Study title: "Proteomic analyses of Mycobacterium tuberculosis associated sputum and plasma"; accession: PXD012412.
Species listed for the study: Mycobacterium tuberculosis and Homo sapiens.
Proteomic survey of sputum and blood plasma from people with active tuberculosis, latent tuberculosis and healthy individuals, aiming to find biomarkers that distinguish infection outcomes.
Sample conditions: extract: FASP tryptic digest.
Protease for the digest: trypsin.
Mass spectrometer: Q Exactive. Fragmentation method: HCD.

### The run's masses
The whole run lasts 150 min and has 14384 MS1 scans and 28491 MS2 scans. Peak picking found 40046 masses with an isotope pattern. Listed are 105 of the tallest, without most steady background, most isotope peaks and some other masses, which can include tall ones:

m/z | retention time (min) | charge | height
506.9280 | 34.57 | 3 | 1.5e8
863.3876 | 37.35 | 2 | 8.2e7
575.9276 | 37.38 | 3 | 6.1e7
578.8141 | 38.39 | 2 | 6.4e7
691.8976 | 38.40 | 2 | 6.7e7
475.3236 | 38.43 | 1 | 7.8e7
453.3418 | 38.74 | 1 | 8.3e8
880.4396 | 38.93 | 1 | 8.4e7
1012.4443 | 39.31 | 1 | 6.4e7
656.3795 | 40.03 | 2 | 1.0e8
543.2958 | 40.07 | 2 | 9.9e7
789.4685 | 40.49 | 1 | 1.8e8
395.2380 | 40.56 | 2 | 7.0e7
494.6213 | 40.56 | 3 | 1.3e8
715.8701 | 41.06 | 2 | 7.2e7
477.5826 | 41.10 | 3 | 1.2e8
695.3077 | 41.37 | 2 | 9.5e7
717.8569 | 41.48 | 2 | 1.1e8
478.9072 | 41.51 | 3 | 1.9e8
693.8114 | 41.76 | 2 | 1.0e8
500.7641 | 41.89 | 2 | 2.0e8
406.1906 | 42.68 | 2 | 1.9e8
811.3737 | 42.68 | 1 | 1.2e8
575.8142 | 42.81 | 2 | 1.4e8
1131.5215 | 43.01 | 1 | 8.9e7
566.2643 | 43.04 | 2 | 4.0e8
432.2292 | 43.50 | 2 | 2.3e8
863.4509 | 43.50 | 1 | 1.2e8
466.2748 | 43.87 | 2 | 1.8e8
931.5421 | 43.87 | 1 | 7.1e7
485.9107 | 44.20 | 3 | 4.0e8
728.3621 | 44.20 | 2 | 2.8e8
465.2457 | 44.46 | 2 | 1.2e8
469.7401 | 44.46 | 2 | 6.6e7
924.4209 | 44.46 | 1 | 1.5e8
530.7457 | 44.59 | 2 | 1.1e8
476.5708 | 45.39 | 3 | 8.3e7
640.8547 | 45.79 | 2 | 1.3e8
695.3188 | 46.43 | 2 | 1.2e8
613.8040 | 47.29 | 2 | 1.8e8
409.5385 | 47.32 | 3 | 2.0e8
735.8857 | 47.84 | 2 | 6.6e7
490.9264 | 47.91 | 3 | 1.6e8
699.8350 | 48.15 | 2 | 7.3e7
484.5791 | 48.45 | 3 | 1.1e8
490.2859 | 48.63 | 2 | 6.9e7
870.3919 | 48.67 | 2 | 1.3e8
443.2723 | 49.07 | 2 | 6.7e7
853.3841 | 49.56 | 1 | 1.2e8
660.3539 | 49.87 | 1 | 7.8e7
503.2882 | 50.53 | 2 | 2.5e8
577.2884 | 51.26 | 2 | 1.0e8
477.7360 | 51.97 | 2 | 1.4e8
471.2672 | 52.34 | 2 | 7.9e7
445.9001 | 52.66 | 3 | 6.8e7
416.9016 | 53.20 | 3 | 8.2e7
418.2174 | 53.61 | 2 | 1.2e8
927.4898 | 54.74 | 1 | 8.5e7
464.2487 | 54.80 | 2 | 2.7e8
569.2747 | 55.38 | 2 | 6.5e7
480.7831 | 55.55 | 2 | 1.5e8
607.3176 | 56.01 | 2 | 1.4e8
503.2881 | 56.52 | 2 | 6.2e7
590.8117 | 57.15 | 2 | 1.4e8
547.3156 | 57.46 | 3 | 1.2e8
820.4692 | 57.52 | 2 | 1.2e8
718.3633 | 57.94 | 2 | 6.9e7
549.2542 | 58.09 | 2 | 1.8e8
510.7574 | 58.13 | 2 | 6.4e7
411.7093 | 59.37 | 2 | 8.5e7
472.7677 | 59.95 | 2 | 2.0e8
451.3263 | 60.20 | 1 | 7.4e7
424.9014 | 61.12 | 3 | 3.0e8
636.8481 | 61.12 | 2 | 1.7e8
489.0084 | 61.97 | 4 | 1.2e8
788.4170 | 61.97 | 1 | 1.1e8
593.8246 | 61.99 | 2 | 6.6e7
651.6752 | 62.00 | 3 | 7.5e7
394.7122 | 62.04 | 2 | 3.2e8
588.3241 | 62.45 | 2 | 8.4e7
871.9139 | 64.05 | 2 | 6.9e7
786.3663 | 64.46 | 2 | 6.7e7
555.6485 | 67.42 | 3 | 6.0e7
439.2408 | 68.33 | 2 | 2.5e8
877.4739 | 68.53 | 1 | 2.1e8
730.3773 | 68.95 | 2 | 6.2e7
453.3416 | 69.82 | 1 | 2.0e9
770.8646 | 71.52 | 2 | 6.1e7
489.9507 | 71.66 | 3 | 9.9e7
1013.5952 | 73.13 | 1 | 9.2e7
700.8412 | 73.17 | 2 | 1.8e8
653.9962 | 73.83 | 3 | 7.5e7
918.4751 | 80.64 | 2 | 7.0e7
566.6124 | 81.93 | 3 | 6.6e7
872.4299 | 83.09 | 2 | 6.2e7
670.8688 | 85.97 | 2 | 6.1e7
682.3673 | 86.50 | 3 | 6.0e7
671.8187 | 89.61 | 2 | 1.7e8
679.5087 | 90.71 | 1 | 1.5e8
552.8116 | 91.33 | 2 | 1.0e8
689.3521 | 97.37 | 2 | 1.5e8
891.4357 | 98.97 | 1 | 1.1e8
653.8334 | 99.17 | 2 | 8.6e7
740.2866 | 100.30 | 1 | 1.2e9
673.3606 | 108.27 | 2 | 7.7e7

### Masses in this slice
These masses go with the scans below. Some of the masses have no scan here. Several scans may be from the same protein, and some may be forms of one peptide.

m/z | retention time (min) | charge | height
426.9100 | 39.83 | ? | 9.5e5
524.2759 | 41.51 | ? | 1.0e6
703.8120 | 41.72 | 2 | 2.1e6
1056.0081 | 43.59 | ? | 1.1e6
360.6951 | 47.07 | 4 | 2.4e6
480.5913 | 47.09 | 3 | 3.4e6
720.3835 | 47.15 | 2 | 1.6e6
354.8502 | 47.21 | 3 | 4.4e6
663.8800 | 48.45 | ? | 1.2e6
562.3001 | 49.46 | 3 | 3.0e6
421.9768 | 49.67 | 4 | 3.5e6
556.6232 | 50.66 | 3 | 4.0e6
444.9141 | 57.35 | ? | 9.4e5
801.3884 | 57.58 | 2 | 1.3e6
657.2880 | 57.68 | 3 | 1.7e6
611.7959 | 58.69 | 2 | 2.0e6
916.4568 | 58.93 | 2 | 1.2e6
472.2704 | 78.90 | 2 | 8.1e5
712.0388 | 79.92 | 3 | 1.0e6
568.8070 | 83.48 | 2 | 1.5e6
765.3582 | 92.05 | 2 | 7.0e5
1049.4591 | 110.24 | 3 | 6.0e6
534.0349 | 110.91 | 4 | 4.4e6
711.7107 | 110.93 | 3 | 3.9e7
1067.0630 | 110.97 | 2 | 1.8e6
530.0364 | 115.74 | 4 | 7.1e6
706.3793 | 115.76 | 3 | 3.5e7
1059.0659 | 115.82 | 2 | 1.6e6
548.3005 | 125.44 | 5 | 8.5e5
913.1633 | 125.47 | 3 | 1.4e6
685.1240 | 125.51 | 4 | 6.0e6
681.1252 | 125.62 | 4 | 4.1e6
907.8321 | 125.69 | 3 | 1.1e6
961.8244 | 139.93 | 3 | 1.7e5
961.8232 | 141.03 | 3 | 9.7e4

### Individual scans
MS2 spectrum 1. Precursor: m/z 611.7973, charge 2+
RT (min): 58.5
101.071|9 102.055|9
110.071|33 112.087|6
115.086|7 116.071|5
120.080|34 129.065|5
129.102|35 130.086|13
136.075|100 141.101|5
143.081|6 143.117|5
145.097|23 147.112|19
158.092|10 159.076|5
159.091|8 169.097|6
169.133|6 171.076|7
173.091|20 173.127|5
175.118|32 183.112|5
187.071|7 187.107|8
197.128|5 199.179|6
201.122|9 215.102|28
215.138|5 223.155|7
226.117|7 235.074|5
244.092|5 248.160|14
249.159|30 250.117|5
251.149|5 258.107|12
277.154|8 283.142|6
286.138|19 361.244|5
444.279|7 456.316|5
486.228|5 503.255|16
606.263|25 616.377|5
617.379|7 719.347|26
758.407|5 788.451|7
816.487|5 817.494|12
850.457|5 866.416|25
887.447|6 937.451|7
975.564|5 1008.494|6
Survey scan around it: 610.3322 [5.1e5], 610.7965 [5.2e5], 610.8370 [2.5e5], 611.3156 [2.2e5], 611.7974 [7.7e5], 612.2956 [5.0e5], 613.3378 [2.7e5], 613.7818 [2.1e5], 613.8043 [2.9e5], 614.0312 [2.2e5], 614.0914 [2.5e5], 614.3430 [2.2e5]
First choice: VDAAFICPGSSR (0.99)
Fragment ions:
* 112.087 = R-NH3 immonium
* 120.080 = F immonium
* 158.092 = y1-NH3
* 175.118 = y1
* 187.107 = a2
* 215.102 = b2
* 258.107 = internal-DAA
* 286.138 = b3
* 486.228 = b5-H2O
* 503.255 = y5
* 606.263 = y6
* 719.347 = y7
* 866.416 = y8
* 937.451 = y9
* 1008.494 = y10

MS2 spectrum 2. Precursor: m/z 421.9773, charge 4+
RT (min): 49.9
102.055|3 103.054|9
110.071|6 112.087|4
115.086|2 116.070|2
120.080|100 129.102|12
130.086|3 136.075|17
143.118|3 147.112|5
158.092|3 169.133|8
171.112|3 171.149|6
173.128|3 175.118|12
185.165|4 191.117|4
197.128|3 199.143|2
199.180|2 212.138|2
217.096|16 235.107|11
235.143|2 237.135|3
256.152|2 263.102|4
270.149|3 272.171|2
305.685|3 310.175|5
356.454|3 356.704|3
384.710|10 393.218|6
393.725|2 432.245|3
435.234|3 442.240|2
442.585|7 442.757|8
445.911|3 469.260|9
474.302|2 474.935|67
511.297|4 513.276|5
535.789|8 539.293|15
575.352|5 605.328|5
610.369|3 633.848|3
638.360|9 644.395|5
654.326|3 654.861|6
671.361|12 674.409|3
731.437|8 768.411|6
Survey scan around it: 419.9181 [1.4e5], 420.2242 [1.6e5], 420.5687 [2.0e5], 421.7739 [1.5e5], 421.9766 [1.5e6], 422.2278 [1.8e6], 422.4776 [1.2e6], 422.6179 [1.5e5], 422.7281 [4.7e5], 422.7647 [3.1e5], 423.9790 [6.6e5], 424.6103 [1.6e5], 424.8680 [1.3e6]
First choice: FDPVRGEVPPRYPR (0.99)
Fragment ions:
* 102.055 = E immonium
* 112.087 = R-NH3 immonium
* 120.080 = F immonium
* 136.075 = Y immonium
* 158.092 = y1-NH3
* 169.133 = internal-PV-CO
* 175.118 = y1
* 197.128 = internal-PV
* 235.107 = a2
* 263.102 = b2
* 272.171 = y2
* 356.454 = y12 4+
* 356.704 = y12 4+ iso1
* 384.710 = y6-NH3 2+
* 435.234 = y3
* 442.240 = internal-VRGE
* 442.585 = y11 3+
* 442.757 = y7 2+
* 474.935 = y12 3+
* 513.276 = y13 3+
* 535.789 = y9 2+
* 539.293 = internal-PVRGE
* 605.328 = y10-NH3 2+
* 638.360 = internal-PVRGEV
* 654.861 = y11-NH3 2+
* 671.361 = y5-NH3
* 768.411 = y6-NH3

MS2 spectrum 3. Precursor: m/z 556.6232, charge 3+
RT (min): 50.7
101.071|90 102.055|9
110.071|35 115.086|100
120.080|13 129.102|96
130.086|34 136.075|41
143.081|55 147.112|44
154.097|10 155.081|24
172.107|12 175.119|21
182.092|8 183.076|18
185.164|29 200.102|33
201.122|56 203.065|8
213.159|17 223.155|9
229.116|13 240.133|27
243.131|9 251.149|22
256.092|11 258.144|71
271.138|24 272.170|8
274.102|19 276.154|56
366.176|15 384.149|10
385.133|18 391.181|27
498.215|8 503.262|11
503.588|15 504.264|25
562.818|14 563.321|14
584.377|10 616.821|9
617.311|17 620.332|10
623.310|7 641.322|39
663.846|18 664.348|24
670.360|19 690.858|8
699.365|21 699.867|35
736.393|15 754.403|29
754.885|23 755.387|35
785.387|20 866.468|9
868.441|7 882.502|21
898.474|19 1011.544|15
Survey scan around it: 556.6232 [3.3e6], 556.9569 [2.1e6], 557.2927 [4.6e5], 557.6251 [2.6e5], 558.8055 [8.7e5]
First choice: AAQASDLEKIHLDEK (0.99)
Fragment ions:
* 101.071 = Q immonium
* 102.055 = E immonium
* 110.071 = H immonium
* 115.086 = a2
* 129.102 = y1-H2O
* 130.086 = y1-NH3
* 143.081 = b2
* 147.112 = y1
* 172.107 = internal-AQ-CO
* 200.102 = internal-AQ
* 201.122 = internal-DL-CO
* 203.065 = internal-SD
* 223.155 = internal-IH-CO
* 229.116 = internal-DL
* 243.131 = internal-LE
* 251.149 = internal-IH
* 256.092 = internal-ASD-H2O
* 258.144 = y2-H2O
* 271.138 = b3
* 274.102 = internal-ASD
* 276.154 = y2
* 366.176 = internal-HLD
* 391.181 = y3
* 504.264 = y4
* 562.818 = y9 2+
* 563.321 = y9 2+ iso1
* 620.332 = y10 2+
* 623.310 = y5-H2O
* 641.322 = y5
* 663.846 = y11 2+
* 664.348 = y11 2+ iso1
* 690.858 = y12-NH3 2+
* 699.365 = y12 2+
* 699.867 = y12 2+ iso1
* 736.393 = y6-H2O
* 754.403 = y6
* 754.885 = y13-NH3 2+
* 755.387 = y13-NH3 2+ iso1
* 882.502 = y7
* 1011.544 = y8

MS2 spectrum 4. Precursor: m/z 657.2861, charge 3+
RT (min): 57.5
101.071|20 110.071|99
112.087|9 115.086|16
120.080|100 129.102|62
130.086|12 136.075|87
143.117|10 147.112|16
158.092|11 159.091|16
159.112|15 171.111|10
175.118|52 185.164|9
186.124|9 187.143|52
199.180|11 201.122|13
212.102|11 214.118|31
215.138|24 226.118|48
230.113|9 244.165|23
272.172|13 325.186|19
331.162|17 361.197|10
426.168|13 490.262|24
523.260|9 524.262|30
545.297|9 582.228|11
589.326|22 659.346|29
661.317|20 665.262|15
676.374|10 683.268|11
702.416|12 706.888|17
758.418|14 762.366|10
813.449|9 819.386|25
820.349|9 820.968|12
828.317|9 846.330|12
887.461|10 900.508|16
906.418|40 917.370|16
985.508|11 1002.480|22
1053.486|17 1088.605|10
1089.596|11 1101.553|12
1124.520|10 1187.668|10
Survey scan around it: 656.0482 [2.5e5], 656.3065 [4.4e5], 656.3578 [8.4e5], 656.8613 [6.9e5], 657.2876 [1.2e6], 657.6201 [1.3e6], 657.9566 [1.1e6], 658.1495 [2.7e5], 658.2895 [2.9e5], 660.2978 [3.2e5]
First choice: SDNHGATYAFSGTHYWR (0.99)
Fragment ions:
* 110.071 = H immonium
* 112.087 = R-NH3 immonium
* 120.080 = F immonium
* 136.075 = Y immonium
* 158.092 = y1-NH3
* 159.091 = W immonium
* 175.118 = y1
* 212.102 = internal-GAT-H2O
* 230.113 = internal-GAT
* 331.162 = y4 2+
* 361.197 = y2
* 524.262 = y3
* 582.228 = b6
* 661.317 = y4
* 665.262 = b7-H2O
* 683.268 = b7
* 762.366 = y5
* 819.386 = y6
* 828.317 = b8-H2O
* 846.330 = b8
* 906.418 = y7
* 917.370 = b9
* 1053.486 = y8
* 1124.520 = y9

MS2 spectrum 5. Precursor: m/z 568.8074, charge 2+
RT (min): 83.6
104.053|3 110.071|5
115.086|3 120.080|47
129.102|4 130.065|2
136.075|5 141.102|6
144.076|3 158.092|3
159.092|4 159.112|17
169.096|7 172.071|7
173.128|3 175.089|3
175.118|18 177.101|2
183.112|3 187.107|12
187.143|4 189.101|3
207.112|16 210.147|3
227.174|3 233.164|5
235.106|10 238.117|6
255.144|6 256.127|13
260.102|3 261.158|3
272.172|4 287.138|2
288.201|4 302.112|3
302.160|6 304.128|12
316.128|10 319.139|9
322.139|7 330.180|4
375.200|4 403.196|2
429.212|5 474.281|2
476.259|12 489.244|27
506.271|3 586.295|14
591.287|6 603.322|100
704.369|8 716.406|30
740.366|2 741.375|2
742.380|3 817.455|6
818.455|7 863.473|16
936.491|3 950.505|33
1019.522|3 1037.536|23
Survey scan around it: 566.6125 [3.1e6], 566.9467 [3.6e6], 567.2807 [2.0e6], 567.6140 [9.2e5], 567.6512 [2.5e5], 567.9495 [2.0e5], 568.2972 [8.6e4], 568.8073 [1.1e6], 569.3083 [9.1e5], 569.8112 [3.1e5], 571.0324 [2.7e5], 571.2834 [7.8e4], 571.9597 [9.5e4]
First choice: VTAYLDWIR (0.90)
Fragment ions:
* 136.075 = Y immonium
* 158.092 = y1-NH3
* 159.092 = W immonium
* 173.128 = a2
* 175.118 = y1
* 183.112 = b2-H2O
* 288.201 = y2
* 474.281 = y3
* 936.491 = y7
* 1019.522 = y8-H2O
* 1037.536 = y8

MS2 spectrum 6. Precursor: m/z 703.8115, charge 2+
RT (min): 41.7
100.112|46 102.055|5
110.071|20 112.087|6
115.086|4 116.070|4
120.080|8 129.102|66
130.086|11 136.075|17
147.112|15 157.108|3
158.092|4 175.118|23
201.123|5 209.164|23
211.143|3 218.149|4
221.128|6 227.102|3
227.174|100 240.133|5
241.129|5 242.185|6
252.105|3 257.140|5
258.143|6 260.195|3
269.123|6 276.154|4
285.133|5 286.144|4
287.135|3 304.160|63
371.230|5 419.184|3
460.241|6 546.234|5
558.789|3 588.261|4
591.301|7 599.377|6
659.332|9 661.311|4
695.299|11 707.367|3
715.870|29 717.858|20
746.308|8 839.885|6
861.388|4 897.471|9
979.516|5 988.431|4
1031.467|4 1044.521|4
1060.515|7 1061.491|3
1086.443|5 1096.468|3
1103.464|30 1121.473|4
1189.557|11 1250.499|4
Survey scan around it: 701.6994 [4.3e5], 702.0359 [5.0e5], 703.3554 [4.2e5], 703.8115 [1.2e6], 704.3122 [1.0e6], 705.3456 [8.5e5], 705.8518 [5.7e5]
First choice: REMEAELEDER (0.99)
Fragment ions:
* 102.055 = E immonium
* 112.087 = R-NH3 immonium
* 157.108 = y1-H2O
* 158.092 = y1-NH3
* 175.118 = y1
* 269.123 = b2-NH3
* 287.135 = y2-NH3
* 304.160 = y2
* 419.184 = y3
* 546.234 = b4
* 661.311 = y5
* 695.299 = prec-NH3 2+
* 746.308 = b6
* 861.388 = y7
* 988.431 = b8
* 1086.443 = b9-NH3
* 1103.464 = b9
* 1121.473 = y9
* 1250.499 = y10

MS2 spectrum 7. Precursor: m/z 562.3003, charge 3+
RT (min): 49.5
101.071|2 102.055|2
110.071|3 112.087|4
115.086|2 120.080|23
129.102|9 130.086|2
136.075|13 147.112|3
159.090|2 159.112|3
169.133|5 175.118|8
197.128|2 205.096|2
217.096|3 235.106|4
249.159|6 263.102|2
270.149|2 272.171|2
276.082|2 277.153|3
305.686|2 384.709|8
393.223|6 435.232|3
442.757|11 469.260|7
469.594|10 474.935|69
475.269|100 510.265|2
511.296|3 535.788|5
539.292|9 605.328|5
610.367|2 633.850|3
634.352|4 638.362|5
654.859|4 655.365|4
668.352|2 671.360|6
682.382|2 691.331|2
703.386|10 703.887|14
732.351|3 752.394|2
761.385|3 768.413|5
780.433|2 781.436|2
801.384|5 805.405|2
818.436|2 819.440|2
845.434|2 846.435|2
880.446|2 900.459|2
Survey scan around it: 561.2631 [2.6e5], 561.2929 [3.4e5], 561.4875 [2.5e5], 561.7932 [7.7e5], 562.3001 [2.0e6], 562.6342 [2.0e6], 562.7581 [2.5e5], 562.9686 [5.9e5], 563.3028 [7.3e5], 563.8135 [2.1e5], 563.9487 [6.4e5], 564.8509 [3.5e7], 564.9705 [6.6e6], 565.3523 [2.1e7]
Same neutral mass as scan 2, at another charge and at about the same time. Recurring here: that scan's b2, y1, y2, y3, y7 2+, y9 2+ and y12 3+.
First choice: FDPVRGEVPPRYPR (0.99)
Fragment ions:
* 102.055 = E immonium
* 112.087 = R-NH3 immonium
* 120.080 = F immonium
* 136.075 = Y immonium
* 175.118 = y1
* 235.106 = a2
* 263.102 = b2
* 272.171 = y2
* 384.709 = y6-NH3 2+
* 393.223 = y6 2+
* 435.232 = y3
* 442.757 = y7 2+
* 474.935 = y12 3+
* 475.269 = y12 3+ iso1
* 535.788 = y9 2+
* 539.292 = internal-PVRGE
* 605.328 = y10-NH3 2+
* 638.362 = internal-PVRGEV
* 654.859 = y11-NH3 2+
* 655.365 = y11-NH3 2+ iso1
* 671.360 = y5-NH3
* 703.386 = y12-NH3 2+
* 703.887 = y12-NH3 2+ iso1
* 768.413 = y6-NH3
* 801.384 = b7
* 900.459 = b8

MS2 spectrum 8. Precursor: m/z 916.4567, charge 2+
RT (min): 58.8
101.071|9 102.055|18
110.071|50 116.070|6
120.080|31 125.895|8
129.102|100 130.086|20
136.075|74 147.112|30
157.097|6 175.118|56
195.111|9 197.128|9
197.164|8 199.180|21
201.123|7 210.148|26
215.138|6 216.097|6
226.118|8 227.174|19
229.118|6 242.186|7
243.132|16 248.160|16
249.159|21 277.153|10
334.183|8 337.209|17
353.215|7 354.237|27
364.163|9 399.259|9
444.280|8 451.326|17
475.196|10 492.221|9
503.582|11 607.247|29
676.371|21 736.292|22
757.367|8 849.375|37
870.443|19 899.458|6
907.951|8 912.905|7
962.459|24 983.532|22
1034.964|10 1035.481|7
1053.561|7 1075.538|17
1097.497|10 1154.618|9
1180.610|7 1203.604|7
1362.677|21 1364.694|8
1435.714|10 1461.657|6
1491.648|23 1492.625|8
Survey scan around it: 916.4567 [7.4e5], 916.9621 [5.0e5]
First choice: KLEEEQIILEDQNCK (0.99)
Fragment ions:
* 101.071 = Q immonium
* 102.055 = E immonium
* 129.102 = y1-H2O
* 130.086 = y1-NH3
* 147.112 = y1
* 242.186 = b2
* 353.215 = b3-H2O
* 364.163 = y3
* 475.196 = y4-NH3
* 492.221 = y4
* 607.247 = y5
* 736.292 = y6
* 757.367 = b6
* 849.375 = y7
* 870.443 = b7
* 907.951 = prec-NH3 2+
* 962.459 = y8
* 983.532 = b8
* 1075.538 = y9
* 1203.604 = y10

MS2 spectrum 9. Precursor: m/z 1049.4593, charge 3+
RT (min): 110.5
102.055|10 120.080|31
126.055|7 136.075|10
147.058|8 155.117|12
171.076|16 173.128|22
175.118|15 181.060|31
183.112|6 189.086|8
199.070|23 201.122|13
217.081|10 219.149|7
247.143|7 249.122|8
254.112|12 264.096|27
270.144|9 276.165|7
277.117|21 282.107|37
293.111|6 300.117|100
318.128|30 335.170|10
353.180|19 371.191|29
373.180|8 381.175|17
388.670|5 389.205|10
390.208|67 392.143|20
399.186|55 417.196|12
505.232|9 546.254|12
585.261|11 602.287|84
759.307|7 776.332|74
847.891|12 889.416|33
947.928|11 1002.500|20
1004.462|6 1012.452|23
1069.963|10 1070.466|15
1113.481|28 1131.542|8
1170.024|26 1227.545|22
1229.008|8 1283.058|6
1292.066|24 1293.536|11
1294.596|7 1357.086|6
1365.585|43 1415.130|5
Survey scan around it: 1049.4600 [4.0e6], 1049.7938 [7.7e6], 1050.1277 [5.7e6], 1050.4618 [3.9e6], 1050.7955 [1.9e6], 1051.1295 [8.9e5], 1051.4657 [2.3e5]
First choice: no peptide assigned

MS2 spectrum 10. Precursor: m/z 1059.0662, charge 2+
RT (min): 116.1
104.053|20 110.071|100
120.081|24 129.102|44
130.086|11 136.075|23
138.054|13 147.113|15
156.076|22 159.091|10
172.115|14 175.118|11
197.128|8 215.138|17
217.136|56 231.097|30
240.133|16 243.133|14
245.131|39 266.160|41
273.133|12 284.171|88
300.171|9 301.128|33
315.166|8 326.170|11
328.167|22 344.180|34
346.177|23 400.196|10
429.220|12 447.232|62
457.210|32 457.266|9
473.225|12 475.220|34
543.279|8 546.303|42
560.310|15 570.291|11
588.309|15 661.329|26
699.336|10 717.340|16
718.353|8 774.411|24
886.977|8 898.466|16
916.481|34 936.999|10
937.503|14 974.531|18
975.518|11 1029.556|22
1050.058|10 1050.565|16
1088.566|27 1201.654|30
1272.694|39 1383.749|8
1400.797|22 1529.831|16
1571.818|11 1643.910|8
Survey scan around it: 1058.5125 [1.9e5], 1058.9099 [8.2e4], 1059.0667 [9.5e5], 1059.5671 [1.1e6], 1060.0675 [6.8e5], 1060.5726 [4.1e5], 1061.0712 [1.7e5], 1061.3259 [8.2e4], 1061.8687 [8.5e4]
First choice: MLTELEKALNSIIDVYHK (0.99)
Fragment ions:
* 104.053 = M immonium
* 110.071 = H immonium
* 129.102 = y1-H2O
* 130.086 = y1-NH3
* 136.075 = Y immonium
* 147.113 = y1
* 197.128 = internal-LT-H2O
* 215.138 = internal-LT
* 217.136 = a2
* 231.097 = internal-TE
* 243.133 = internal-EL
* 245.131 = b2
* 266.160 = y2-H2O
* 273.133 = internal-YH-CO
* 284.171 = y2
* 301.128 = internal-YH
* 315.166 = internal-LNS
* 326.170 = internal-LTE-H2O
* 328.167 = b3-H2O
* 344.180 = internal-LTE
* 346.177 = b3
* 400.196 = internal-VYH
* 429.220 = y3-H2O
* 447.232 = y3
* 457.210 = b4-H2O
* 457.266 = internal-LTEL
* 473.225 = internal-TELE
* 475.220 = b4
* 546.303 = y4
* 560.310 = a5
* 570.291 = b5-H2O
* 588.309 = b5
* 661.329 = y5
* 699.336 = b6-H2O
* 717.340 = b6
* 774.411 = y6
* 898.466 = b8-H2O
* 916.481 = b8
* 936.999 = y16 2+
* 937.503 = y16 2+ iso1
* 974.531 = y8
* 1029.556 = b9
* 1050.058 = prec-H2O 2+
* 1050.565 = prec-NH3 2+
* 1088.566 = y9
* 1201.654 = y10
* 1272.694 = y11
* 1383.749 = y12-NH3
* 1400.797 = y12
* 1529.831 = y13
* 1571.818 = b14

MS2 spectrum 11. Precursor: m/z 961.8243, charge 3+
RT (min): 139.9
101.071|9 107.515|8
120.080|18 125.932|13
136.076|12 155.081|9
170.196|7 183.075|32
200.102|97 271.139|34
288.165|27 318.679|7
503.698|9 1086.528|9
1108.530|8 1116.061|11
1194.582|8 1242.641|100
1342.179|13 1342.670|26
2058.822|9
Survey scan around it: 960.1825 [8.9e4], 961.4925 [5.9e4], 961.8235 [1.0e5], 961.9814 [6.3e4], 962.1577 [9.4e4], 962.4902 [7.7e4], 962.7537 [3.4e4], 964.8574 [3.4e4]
First choice: AQQAATWLSVQQTSHKALGPAGGAAMSSK with an M+1 precursor (0.60); alternatively another sequence or form (0.40)
Fragment ions:
* 101.071 = Q immonium
* 155.081 = internal-GP
* 183.075 = b2-NH3
* 200.102 = b2
* 271.139 = internal-QAA
* 1242.641 = y25 2+
* 1342.179 = y27 2+
* 1342.670 = y27 2+ iso1

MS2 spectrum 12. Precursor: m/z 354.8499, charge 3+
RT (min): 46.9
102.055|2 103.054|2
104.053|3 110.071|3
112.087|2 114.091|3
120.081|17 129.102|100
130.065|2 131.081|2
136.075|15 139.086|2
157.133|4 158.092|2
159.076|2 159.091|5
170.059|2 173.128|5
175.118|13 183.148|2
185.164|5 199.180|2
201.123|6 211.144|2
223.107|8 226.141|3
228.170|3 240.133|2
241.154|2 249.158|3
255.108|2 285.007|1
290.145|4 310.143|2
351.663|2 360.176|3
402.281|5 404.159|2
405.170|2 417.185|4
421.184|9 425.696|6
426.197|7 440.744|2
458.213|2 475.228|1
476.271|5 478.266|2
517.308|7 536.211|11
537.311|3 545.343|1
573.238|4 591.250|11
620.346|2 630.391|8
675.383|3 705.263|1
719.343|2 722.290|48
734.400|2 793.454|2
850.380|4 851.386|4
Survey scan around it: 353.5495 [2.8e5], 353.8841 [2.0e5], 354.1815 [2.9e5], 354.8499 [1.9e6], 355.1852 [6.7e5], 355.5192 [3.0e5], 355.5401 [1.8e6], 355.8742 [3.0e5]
First choice: IVKWDRDM (0.99)
Fragment ions:
* 104.053 = M immonium
* 112.087 = R-NH3 immonium
* 159.091 = W immonium
* 185.164 = a2
* 404.159 = y3-NH3
* 417.185 = y6-NH3 2+
* 421.184 = y3
* 425.696 = y6 2+
* 458.213 = internal-WDR
* 475.228 = y7 2+
* 536.211 = y4
* 573.238 = internal-WDRD
* 705.263 = y5-NH3
* 722.290 = y5
* 850.380 = y6
* 851.386 = y6 iso1
Further peaks fit a co-eluting peptide: LASYLDKVR [z=3] - y1 175.118, y3 402.281, y4 517.308, y5 630.391, y6 793.454

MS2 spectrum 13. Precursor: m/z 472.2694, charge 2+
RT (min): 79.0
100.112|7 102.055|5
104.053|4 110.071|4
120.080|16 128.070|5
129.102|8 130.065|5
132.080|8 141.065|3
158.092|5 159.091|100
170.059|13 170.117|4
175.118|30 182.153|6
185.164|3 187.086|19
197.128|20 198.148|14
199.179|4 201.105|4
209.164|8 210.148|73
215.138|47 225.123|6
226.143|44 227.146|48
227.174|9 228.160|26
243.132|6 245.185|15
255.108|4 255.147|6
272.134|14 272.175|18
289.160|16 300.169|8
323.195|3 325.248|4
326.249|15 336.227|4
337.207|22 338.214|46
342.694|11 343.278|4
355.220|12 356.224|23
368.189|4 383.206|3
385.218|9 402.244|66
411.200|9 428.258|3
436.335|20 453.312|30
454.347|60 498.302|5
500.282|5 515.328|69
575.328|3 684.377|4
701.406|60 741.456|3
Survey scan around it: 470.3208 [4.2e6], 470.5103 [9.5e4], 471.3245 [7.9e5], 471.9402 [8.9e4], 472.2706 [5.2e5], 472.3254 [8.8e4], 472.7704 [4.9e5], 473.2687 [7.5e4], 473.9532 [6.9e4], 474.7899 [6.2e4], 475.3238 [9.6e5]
First choice: ELWILNR (0.99)
Fragment ions:
* 102.055 = a1
* 158.092 = y1-NH3
* 159.091 = W immonium
* 175.118 = y1
* 199.179 = internal-IL-CO
* 215.138 = a2
* 225.123 = b2-H2O
* 227.174 = internal-IL
* 243.132 = b2
* 272.134 = y2-NH3
* 272.175 = internal-LW-CO
* 289.160 = y2
* 300.169 = internal-LW
* 342.694 = y5-NH3 2+
* 385.218 = y3-NH3
* 402.244 = y3
* 411.200 = b3-H2O
* 498.302 = y4-NH3
* 515.328 = y4
* 684.377 = y5-NH3
* 701.406 = y5

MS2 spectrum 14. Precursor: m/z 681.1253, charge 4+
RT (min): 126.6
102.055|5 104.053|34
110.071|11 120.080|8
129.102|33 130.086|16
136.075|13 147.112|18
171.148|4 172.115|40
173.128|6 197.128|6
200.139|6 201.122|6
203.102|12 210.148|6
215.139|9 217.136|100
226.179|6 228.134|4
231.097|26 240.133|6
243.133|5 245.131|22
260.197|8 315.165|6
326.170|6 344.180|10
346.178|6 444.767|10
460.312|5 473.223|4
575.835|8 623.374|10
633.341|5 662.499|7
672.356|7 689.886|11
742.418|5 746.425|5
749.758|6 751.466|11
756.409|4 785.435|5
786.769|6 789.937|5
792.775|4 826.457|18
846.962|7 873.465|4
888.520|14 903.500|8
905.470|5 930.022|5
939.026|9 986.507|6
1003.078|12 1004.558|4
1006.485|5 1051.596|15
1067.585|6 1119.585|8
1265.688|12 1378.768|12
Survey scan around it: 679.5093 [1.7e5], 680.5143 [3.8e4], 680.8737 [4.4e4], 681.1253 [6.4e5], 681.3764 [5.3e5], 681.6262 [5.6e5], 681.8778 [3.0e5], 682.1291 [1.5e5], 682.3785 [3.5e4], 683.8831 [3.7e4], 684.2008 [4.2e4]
Against scan 10, the neutral mass is about 604.35 Da heavier. Shared peaks include that scan's b2, b3 and y1. Shifted by that mass: scan 10's y2 to 888.520 (y7 here), y3 to 1051.596 (y8 here), y5 to 1265.688 (y10 here), y6 to 1378.768 (y11 here).
First choice: MLTELEKALNSIIDVYHKYSLIK (0.99)
Fragment ions:
* 102.055 = E immonium
* 104.053 = M immonium
* 110.071 = H immonium
* 129.102 = y1-H2O
* 130.086 = y1-NH3
* 136.075 = Y immonium
* 147.112 = y1
* 173.128 = internal-SI-CO
* 197.128 = internal-LT-H2O
* 200.139 = internal-KA
* 201.122 = internal-SI
* 203.102 = internal-TE-CO
* 215.139 = internal-LT
* 217.136 = a2
* 228.134 = internal-LN
* 231.097 = internal-TE
* 243.133 = internal-EL
* 245.131 = b2
* 260.197 = y2
* 315.165 = internal-LNS
* 326.170 = internal-LTE-H2O
* 344.180 = internal-LTE
* 346.178 = b3
* 444.767 = y7 2+
* 460.312 = y4
* 473.223 = internal-TELE
* 575.835 = y9 2+
* 623.374 = y5
* 633.341 = y10 2+
* 672.356 = b12 2+
* 689.886 = y11 2+
* 746.425 = y12 2+
* 749.758 = y19 3+
* 751.466 = y6
* 789.937 = y13 2+
* 792.775 = y20 3+
* 826.457 = y21 3+
* 846.962 = y14 2+
* 888.520 = y7
* 903.500 = y15 2+
* 930.022 = y16-H2O 2+
* 939.026 = y16 2+
* 1003.078 = y17 2+
* 1051.596 = y8
* 1067.585 = y18 2+
* 1265.688 = y10
* 1378.768 = y11

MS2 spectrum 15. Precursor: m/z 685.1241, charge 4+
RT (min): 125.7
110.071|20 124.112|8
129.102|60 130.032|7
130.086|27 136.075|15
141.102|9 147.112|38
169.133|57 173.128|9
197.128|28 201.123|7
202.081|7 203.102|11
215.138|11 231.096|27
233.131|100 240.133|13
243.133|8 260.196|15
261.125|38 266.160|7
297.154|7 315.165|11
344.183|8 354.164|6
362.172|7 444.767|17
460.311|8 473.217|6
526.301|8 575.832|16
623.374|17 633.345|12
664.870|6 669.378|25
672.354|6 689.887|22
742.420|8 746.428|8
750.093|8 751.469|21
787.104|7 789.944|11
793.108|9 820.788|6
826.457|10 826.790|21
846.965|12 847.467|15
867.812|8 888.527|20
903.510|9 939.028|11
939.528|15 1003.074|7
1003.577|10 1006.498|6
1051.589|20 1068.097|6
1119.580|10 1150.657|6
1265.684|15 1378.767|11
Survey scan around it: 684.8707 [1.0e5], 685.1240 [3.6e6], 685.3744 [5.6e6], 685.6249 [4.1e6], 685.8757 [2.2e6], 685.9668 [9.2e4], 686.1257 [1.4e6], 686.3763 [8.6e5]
Compared with scan 14, this peptide measures about 16.00 Da heavier. Shared peaks include scan 14's y11 2+, y12 2+, y13 2+, y14 2+, y15 2+, y16 2+, y17 2+ and y21 3+. Moved by the same mass: that scan's b2 to 261.125, b3 to 362.172.
First choice: M[Oxidation]LTELEKALNSIIDVYHKYSLIK (0.99)
Fragment ions:
* 110.071 = H immonium
* 129.102 = y1-H2O
* 130.086 = y1-NH3
* 136.075 = Y immonium
* 147.112 = y1
* 173.128 = internal-SI-CO
* 197.128 = b2-CH4SO
* 201.123 = internal-SI
* 202.081 = internal-NS
* 203.102 = internal-TE-CO
* 215.138 = internal-LT
* 231.096 = internal-TE
* 233.131 = a2
* 243.133 = internal-EL
* 260.196 = y2
* 261.125 = b2
* 266.160 = internal-HK
* 297.154 = internal-LNS-H2O
* 315.165 = internal-LNS
* 344.183 = internal-LTE
* 362.172 = b3
* 444.767 = y7 2+
* 460.311 = y4
* 526.301 = y8 2+
* 575.832 = y9 2+
* 623.374 = y5
* 633.345 = y10 2+
* 689.887 = y11 2+
* 746.428 = y12 2+
* 751.469 = y6
* 789.944 = y13 2+
* 826.457 = y21 3+
* 826.790 = y21 3+ iso1
* 846.965 = y14 2+
* 847.467 = y14 2+ iso1
* 888.527 = y7
* 903.510 = y15 2+
* 939.028 = y16 2+
* 939.528 = y16 2+ iso1
* 1003.074 = y17 2+
* 1003.577 = y17 2+ iso1
* 1051.589 = y8
* 1150.657 = y9
* 1265.684 = y10
* 1378.767 = y11

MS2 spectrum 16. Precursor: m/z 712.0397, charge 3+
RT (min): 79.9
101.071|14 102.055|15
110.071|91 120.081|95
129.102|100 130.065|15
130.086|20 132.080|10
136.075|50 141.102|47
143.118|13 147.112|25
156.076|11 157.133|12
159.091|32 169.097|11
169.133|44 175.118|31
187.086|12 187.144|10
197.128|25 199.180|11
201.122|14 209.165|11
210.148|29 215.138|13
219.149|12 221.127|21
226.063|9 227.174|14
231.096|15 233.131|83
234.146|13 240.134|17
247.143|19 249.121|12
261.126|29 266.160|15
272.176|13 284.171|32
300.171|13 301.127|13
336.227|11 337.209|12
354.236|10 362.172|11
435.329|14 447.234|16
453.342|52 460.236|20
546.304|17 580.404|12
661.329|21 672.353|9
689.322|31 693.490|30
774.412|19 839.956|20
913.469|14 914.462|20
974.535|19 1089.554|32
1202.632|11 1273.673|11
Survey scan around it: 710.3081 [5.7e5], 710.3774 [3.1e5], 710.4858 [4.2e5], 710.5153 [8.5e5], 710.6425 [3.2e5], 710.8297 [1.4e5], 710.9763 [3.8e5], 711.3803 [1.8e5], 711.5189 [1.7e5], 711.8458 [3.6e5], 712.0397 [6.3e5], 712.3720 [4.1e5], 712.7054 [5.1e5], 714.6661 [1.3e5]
Relative to scan 10, the neutral mass is about 16.98 Da heavier. Shared peaks include that scan's y1, y2, y3, y4, y5, y6 and y8.
First choice: M[Oxidation]LTELEKALN[Deamidated]SIIDVYHK (0.99)
Fragment ions:
* 102.055 = E immonium
* 110.071 = H immonium
* 129.102 = y1-H2O
* 130.086 = y1-NH3
* 136.075 = Y immonium
* 147.112 = y1
* 197.128 = b2-CH4SO
* 233.131 = a2
* 261.126 = b2
* 266.160 = y2-H2O
* 284.171 = y2
* 362.172 = b3
* 447.234 = y3
* 546.304 = y4
* 661.329 = y5
* 774.412 = y6
* 914.462 = b8-H2O
* 974.535 = y8
* 1089.554 = y9
* 1202.632 = y10
* 1273.673 = y11

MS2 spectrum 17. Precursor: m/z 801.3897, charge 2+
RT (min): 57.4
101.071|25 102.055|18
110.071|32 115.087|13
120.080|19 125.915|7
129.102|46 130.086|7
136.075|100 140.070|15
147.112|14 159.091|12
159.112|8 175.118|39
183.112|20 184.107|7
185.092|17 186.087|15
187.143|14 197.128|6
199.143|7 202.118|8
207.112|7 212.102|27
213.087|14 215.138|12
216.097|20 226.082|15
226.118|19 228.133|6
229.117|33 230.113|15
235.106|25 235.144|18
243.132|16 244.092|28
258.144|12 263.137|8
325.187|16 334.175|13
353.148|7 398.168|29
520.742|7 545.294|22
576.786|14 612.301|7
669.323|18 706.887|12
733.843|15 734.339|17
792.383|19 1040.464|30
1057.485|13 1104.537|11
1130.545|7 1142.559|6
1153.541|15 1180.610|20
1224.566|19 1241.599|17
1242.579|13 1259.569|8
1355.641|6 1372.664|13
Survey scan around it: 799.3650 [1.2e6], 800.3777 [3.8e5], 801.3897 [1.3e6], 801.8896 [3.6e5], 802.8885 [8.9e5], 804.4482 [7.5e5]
First choice: QTLENERGELANEV (0.90)
Fragment ions:
* 101.071 = a1
* 102.055 = E immonium
* 202.118 = a2
* 212.102 = b2-H2O
* 213.087 = b2-NH3
* 229.117 = y2-H2O
* 230.113 = b2
* 325.187 = b3-H2O
* 520.742 = b9-NH3 2+
* 545.294 = y5
* 576.786 = b10-H2O 2+
* 612.301 = b11-H2O 2+
* 669.323 = b12-H2O 2+
* 733.843 = b13-H2O 2+
* 734.339 = b13-NH3 2+
* 792.383 = prec-H2O 2+
* 1040.464 = b9-NH3
* 1057.485 = b9
* 1130.545 = y10
* 1153.541 = b10-NH3
* 1224.566 = b11-NH3
* 1241.599 = b11
* 1242.579 = y11-NH3
* 1259.569 = y11
* 1355.641 = b12
* 1372.664 = y12

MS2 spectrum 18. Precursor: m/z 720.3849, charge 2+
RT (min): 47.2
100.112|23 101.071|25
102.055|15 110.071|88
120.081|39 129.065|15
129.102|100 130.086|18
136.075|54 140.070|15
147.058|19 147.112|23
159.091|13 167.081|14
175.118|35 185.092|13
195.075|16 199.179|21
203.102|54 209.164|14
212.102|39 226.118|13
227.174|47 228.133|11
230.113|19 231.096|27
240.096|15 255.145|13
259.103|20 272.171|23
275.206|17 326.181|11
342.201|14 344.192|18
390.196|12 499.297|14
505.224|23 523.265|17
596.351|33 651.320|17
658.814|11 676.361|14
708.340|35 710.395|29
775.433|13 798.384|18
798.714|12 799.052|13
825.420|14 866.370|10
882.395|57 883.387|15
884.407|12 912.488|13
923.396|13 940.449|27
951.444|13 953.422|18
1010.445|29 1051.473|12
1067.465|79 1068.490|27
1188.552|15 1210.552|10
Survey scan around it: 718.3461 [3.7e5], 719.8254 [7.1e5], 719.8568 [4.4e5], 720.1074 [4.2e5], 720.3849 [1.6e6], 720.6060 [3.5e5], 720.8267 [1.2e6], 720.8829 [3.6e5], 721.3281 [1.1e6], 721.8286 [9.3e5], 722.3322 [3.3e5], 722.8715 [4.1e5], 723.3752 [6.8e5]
First choice: ILDWHVANTDKK (0.99)
Fragment ions:
* 110.071 = H immonium
* 129.102 = y1-H2O
* 130.086 = y1-NH3
* 147.112 = y1
* 159.091 = W immonium
* 199.179 = a2
* 209.164 = b2-H2O
* 227.174 = b2
* 275.206 = y2
* 342.201 = b3
* 676.361 = y6
* 775.433 = y7
* 912.488 = y8

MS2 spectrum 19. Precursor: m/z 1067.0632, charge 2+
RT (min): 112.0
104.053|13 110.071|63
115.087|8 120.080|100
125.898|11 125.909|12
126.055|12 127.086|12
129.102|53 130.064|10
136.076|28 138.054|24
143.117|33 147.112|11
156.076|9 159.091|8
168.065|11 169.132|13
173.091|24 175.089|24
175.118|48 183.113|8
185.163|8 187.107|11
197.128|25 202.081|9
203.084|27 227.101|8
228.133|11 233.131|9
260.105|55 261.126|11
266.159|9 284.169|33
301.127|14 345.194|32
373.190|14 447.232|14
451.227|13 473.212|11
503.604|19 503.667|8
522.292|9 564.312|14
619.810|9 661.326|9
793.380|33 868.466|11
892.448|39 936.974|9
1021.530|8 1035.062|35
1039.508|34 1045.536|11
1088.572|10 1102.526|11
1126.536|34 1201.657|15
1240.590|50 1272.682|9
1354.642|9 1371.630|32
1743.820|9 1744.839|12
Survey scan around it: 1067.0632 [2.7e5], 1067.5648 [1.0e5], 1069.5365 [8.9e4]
Compared with scan 16, the neutral mass is about 0.99 Da lighter. Shared peaks include that scan's b2, y1, y2, y3 and y5. Moved by the same mass: scan 16's y9 to 1088.572, y10 to 1201.657, y11 to 1272.682.
First choice: M[Oxidation]LTELEKALNSIIDVYHK (0.90)
Fragment ions:
* 104.053 = M immonium
* 110.071 = H immonium
* 129.102 = y1-H2O
* 136.076 = Y immonium
* 147.112 = y1
* 197.128 = b2-CH4SO
* 233.131 = a2
* 261.126 = b2
* 266.159 = y2-H2O
* 284.169 = y2
* 447.232 = y3
* 661.326 = y5
* 868.466 = b8-CH4SO
* 1035.062 = prec-CH4SO 2+
* 1088.572 = y9
* 1201.657 = y10
* 1272.682 = y11

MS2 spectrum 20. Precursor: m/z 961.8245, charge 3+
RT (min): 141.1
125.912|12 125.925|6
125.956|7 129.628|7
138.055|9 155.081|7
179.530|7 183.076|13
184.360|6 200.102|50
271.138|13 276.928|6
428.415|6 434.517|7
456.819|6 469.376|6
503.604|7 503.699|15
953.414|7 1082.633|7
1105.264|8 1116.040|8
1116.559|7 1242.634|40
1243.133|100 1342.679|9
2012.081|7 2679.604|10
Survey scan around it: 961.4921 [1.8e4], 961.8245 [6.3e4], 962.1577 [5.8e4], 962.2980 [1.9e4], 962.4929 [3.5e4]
First choice: AQQAATWLSVQQTSHKALGPAGGAAMSSK with an M+1 precursor (0.55); alternatively another sequence or form (0.45)
Fragment ions:
* 183.076 = b2-NH3
* 200.102 = b2
* 271.138 = internal-QAA
* 1116.559 = b22 2+
* 1242.634 = y25 2+
* 1243.133 = y25 2+ iso1

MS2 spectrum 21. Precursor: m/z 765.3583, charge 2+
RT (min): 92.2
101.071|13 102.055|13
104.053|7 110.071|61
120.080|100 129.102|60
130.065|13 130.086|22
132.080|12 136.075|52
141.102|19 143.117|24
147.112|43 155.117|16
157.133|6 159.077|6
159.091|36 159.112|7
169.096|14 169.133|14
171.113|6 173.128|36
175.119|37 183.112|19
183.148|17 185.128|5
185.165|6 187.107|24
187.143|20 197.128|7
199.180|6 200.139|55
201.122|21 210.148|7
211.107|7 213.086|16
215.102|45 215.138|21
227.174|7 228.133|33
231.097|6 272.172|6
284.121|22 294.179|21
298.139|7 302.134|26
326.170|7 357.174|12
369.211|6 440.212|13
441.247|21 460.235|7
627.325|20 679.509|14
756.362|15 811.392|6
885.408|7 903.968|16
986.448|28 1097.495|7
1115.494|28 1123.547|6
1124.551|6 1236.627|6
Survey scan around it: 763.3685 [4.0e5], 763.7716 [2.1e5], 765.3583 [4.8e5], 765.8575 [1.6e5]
First choice: VDSLETEEWFFK (0.99)
Fragment ions:
* 102.055 = E immonium
* 120.080 = F immonium
* 129.102 = y1-H2O
* 130.086 = y1-NH3
* 147.112 = y1
* 159.091 = W immonium
* 187.107 = a2
* 215.102 = b2
* 284.121 = b3-H2O
* 294.179 = y2
* 302.134 = b3
* 441.247 = y3
* 627.325 = y4
* 756.362 = y5
* 885.408 = y6
* 986.448 = y7
* 1097.495 = y8-H2O
* 1115.494 = y8

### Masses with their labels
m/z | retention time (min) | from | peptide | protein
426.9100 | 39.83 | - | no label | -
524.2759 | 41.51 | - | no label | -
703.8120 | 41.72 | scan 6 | REMEAELEDER | MYH9
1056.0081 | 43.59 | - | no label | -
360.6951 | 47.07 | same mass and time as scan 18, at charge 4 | ILDWHVANTDKK | TALDO1
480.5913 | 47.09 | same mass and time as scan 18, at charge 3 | ILDWHVANTDKK | TALDO1
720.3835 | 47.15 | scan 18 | ILDWHVANTDKK | TALDO1
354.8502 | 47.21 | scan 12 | IVKWDRDM | B2M
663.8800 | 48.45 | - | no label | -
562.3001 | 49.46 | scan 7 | FDPVRGEVPPRYPR | HPX
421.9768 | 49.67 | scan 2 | FDPVRGEVPPRYPR | HPX
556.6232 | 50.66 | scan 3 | AAQASDLEKIHLDEK | TALDO1
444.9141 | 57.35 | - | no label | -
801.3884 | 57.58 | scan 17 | QTLENERGELANEV | MYH9
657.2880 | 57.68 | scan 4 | SDNHGATYAFSGTHYWR | HPX
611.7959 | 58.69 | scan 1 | VDAAFICPGSSR | HPX
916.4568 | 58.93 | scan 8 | KLEEEQIILEDQNCK | MYH9
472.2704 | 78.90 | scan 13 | ELWILNR | ANPEP
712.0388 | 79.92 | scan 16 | M[Oxidation]LTELEKALN[Deamidated]SIIDVYHK | S100A8
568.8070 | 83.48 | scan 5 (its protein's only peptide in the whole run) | VTAYLDWIR | TMPRSS11D (rests on one peptide)
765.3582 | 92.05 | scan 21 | VDSLETEEWFFK | HCK
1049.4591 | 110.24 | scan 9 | no label | -
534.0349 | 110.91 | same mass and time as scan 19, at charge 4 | M[Oxidation]LTELEKALNSIIDVYHK | S100A8
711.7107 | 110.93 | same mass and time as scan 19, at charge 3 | M[Oxidation]LTELEKALNSIIDVYHK | S100A8
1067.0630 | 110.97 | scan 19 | M[Oxidation]LTELEKALNSIIDVYHK | S100A8
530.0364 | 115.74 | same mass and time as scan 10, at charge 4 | MLTELEKALNSIIDVYHK | S100A8
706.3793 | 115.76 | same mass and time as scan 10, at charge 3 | MLTELEKALNSIIDVYHK | S100A8
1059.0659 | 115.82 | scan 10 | MLTELEKALNSIIDVYHK | S100A8
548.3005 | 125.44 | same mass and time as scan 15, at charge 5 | M[Oxidation]LTELEKALNSIIDVYHKYSLIK | S100A8
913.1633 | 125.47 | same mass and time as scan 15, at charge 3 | M[Oxidation]LTELEKALNSIIDVYHKYSLIK | S100A8
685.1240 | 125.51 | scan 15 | M[Oxidation]LTELEKALNSIIDVYHKYSLIK | S100A8
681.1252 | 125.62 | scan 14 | MLTELEKALNSIIDVYHKYSLIK | S100A8
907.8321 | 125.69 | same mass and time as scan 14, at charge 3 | MLTELEKALNSIIDVYHKYSLIK | S100A8
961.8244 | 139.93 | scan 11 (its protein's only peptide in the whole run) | AQQAATWLSVQQTSHKALGPAGGAAMSSK with an M+1 precursor (uncertain) | CTBP1-DT, if the peptide is right (rests on one peptide)
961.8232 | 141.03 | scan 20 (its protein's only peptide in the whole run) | AQQAATWLSVQQTSHKALGPAGGAAMSSK with an M+1 precursor (uncertain) | CTBP1-DT, if the peptide is right (rests on one peptide)

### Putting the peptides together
- Scans 1, 2, 4 and 7: 3 peptides of Hemopexin (HPX, P02790). These scans cover residues 209-222, 268-284 and 360-371 of its 462 residues.
- Scans 3 and 18: 2 peptides of Transaldolase (TALDO1, P37837). These scans cover residues 193-204 and 278-292 of its 337 residues.
- Scans 6, 8 and 17: 3 peptides of Myosin-9 (MYH9, P35579). These scans cover residues 975-989, 1220-1233 and 1592-1602 of its 1960 residues.
- Scans 10, 14, 15, 16 and 19: 2 peptides of Protein S100-A8 (S100A8, P05109). These scans cover residues 1-23 of its 93 residues.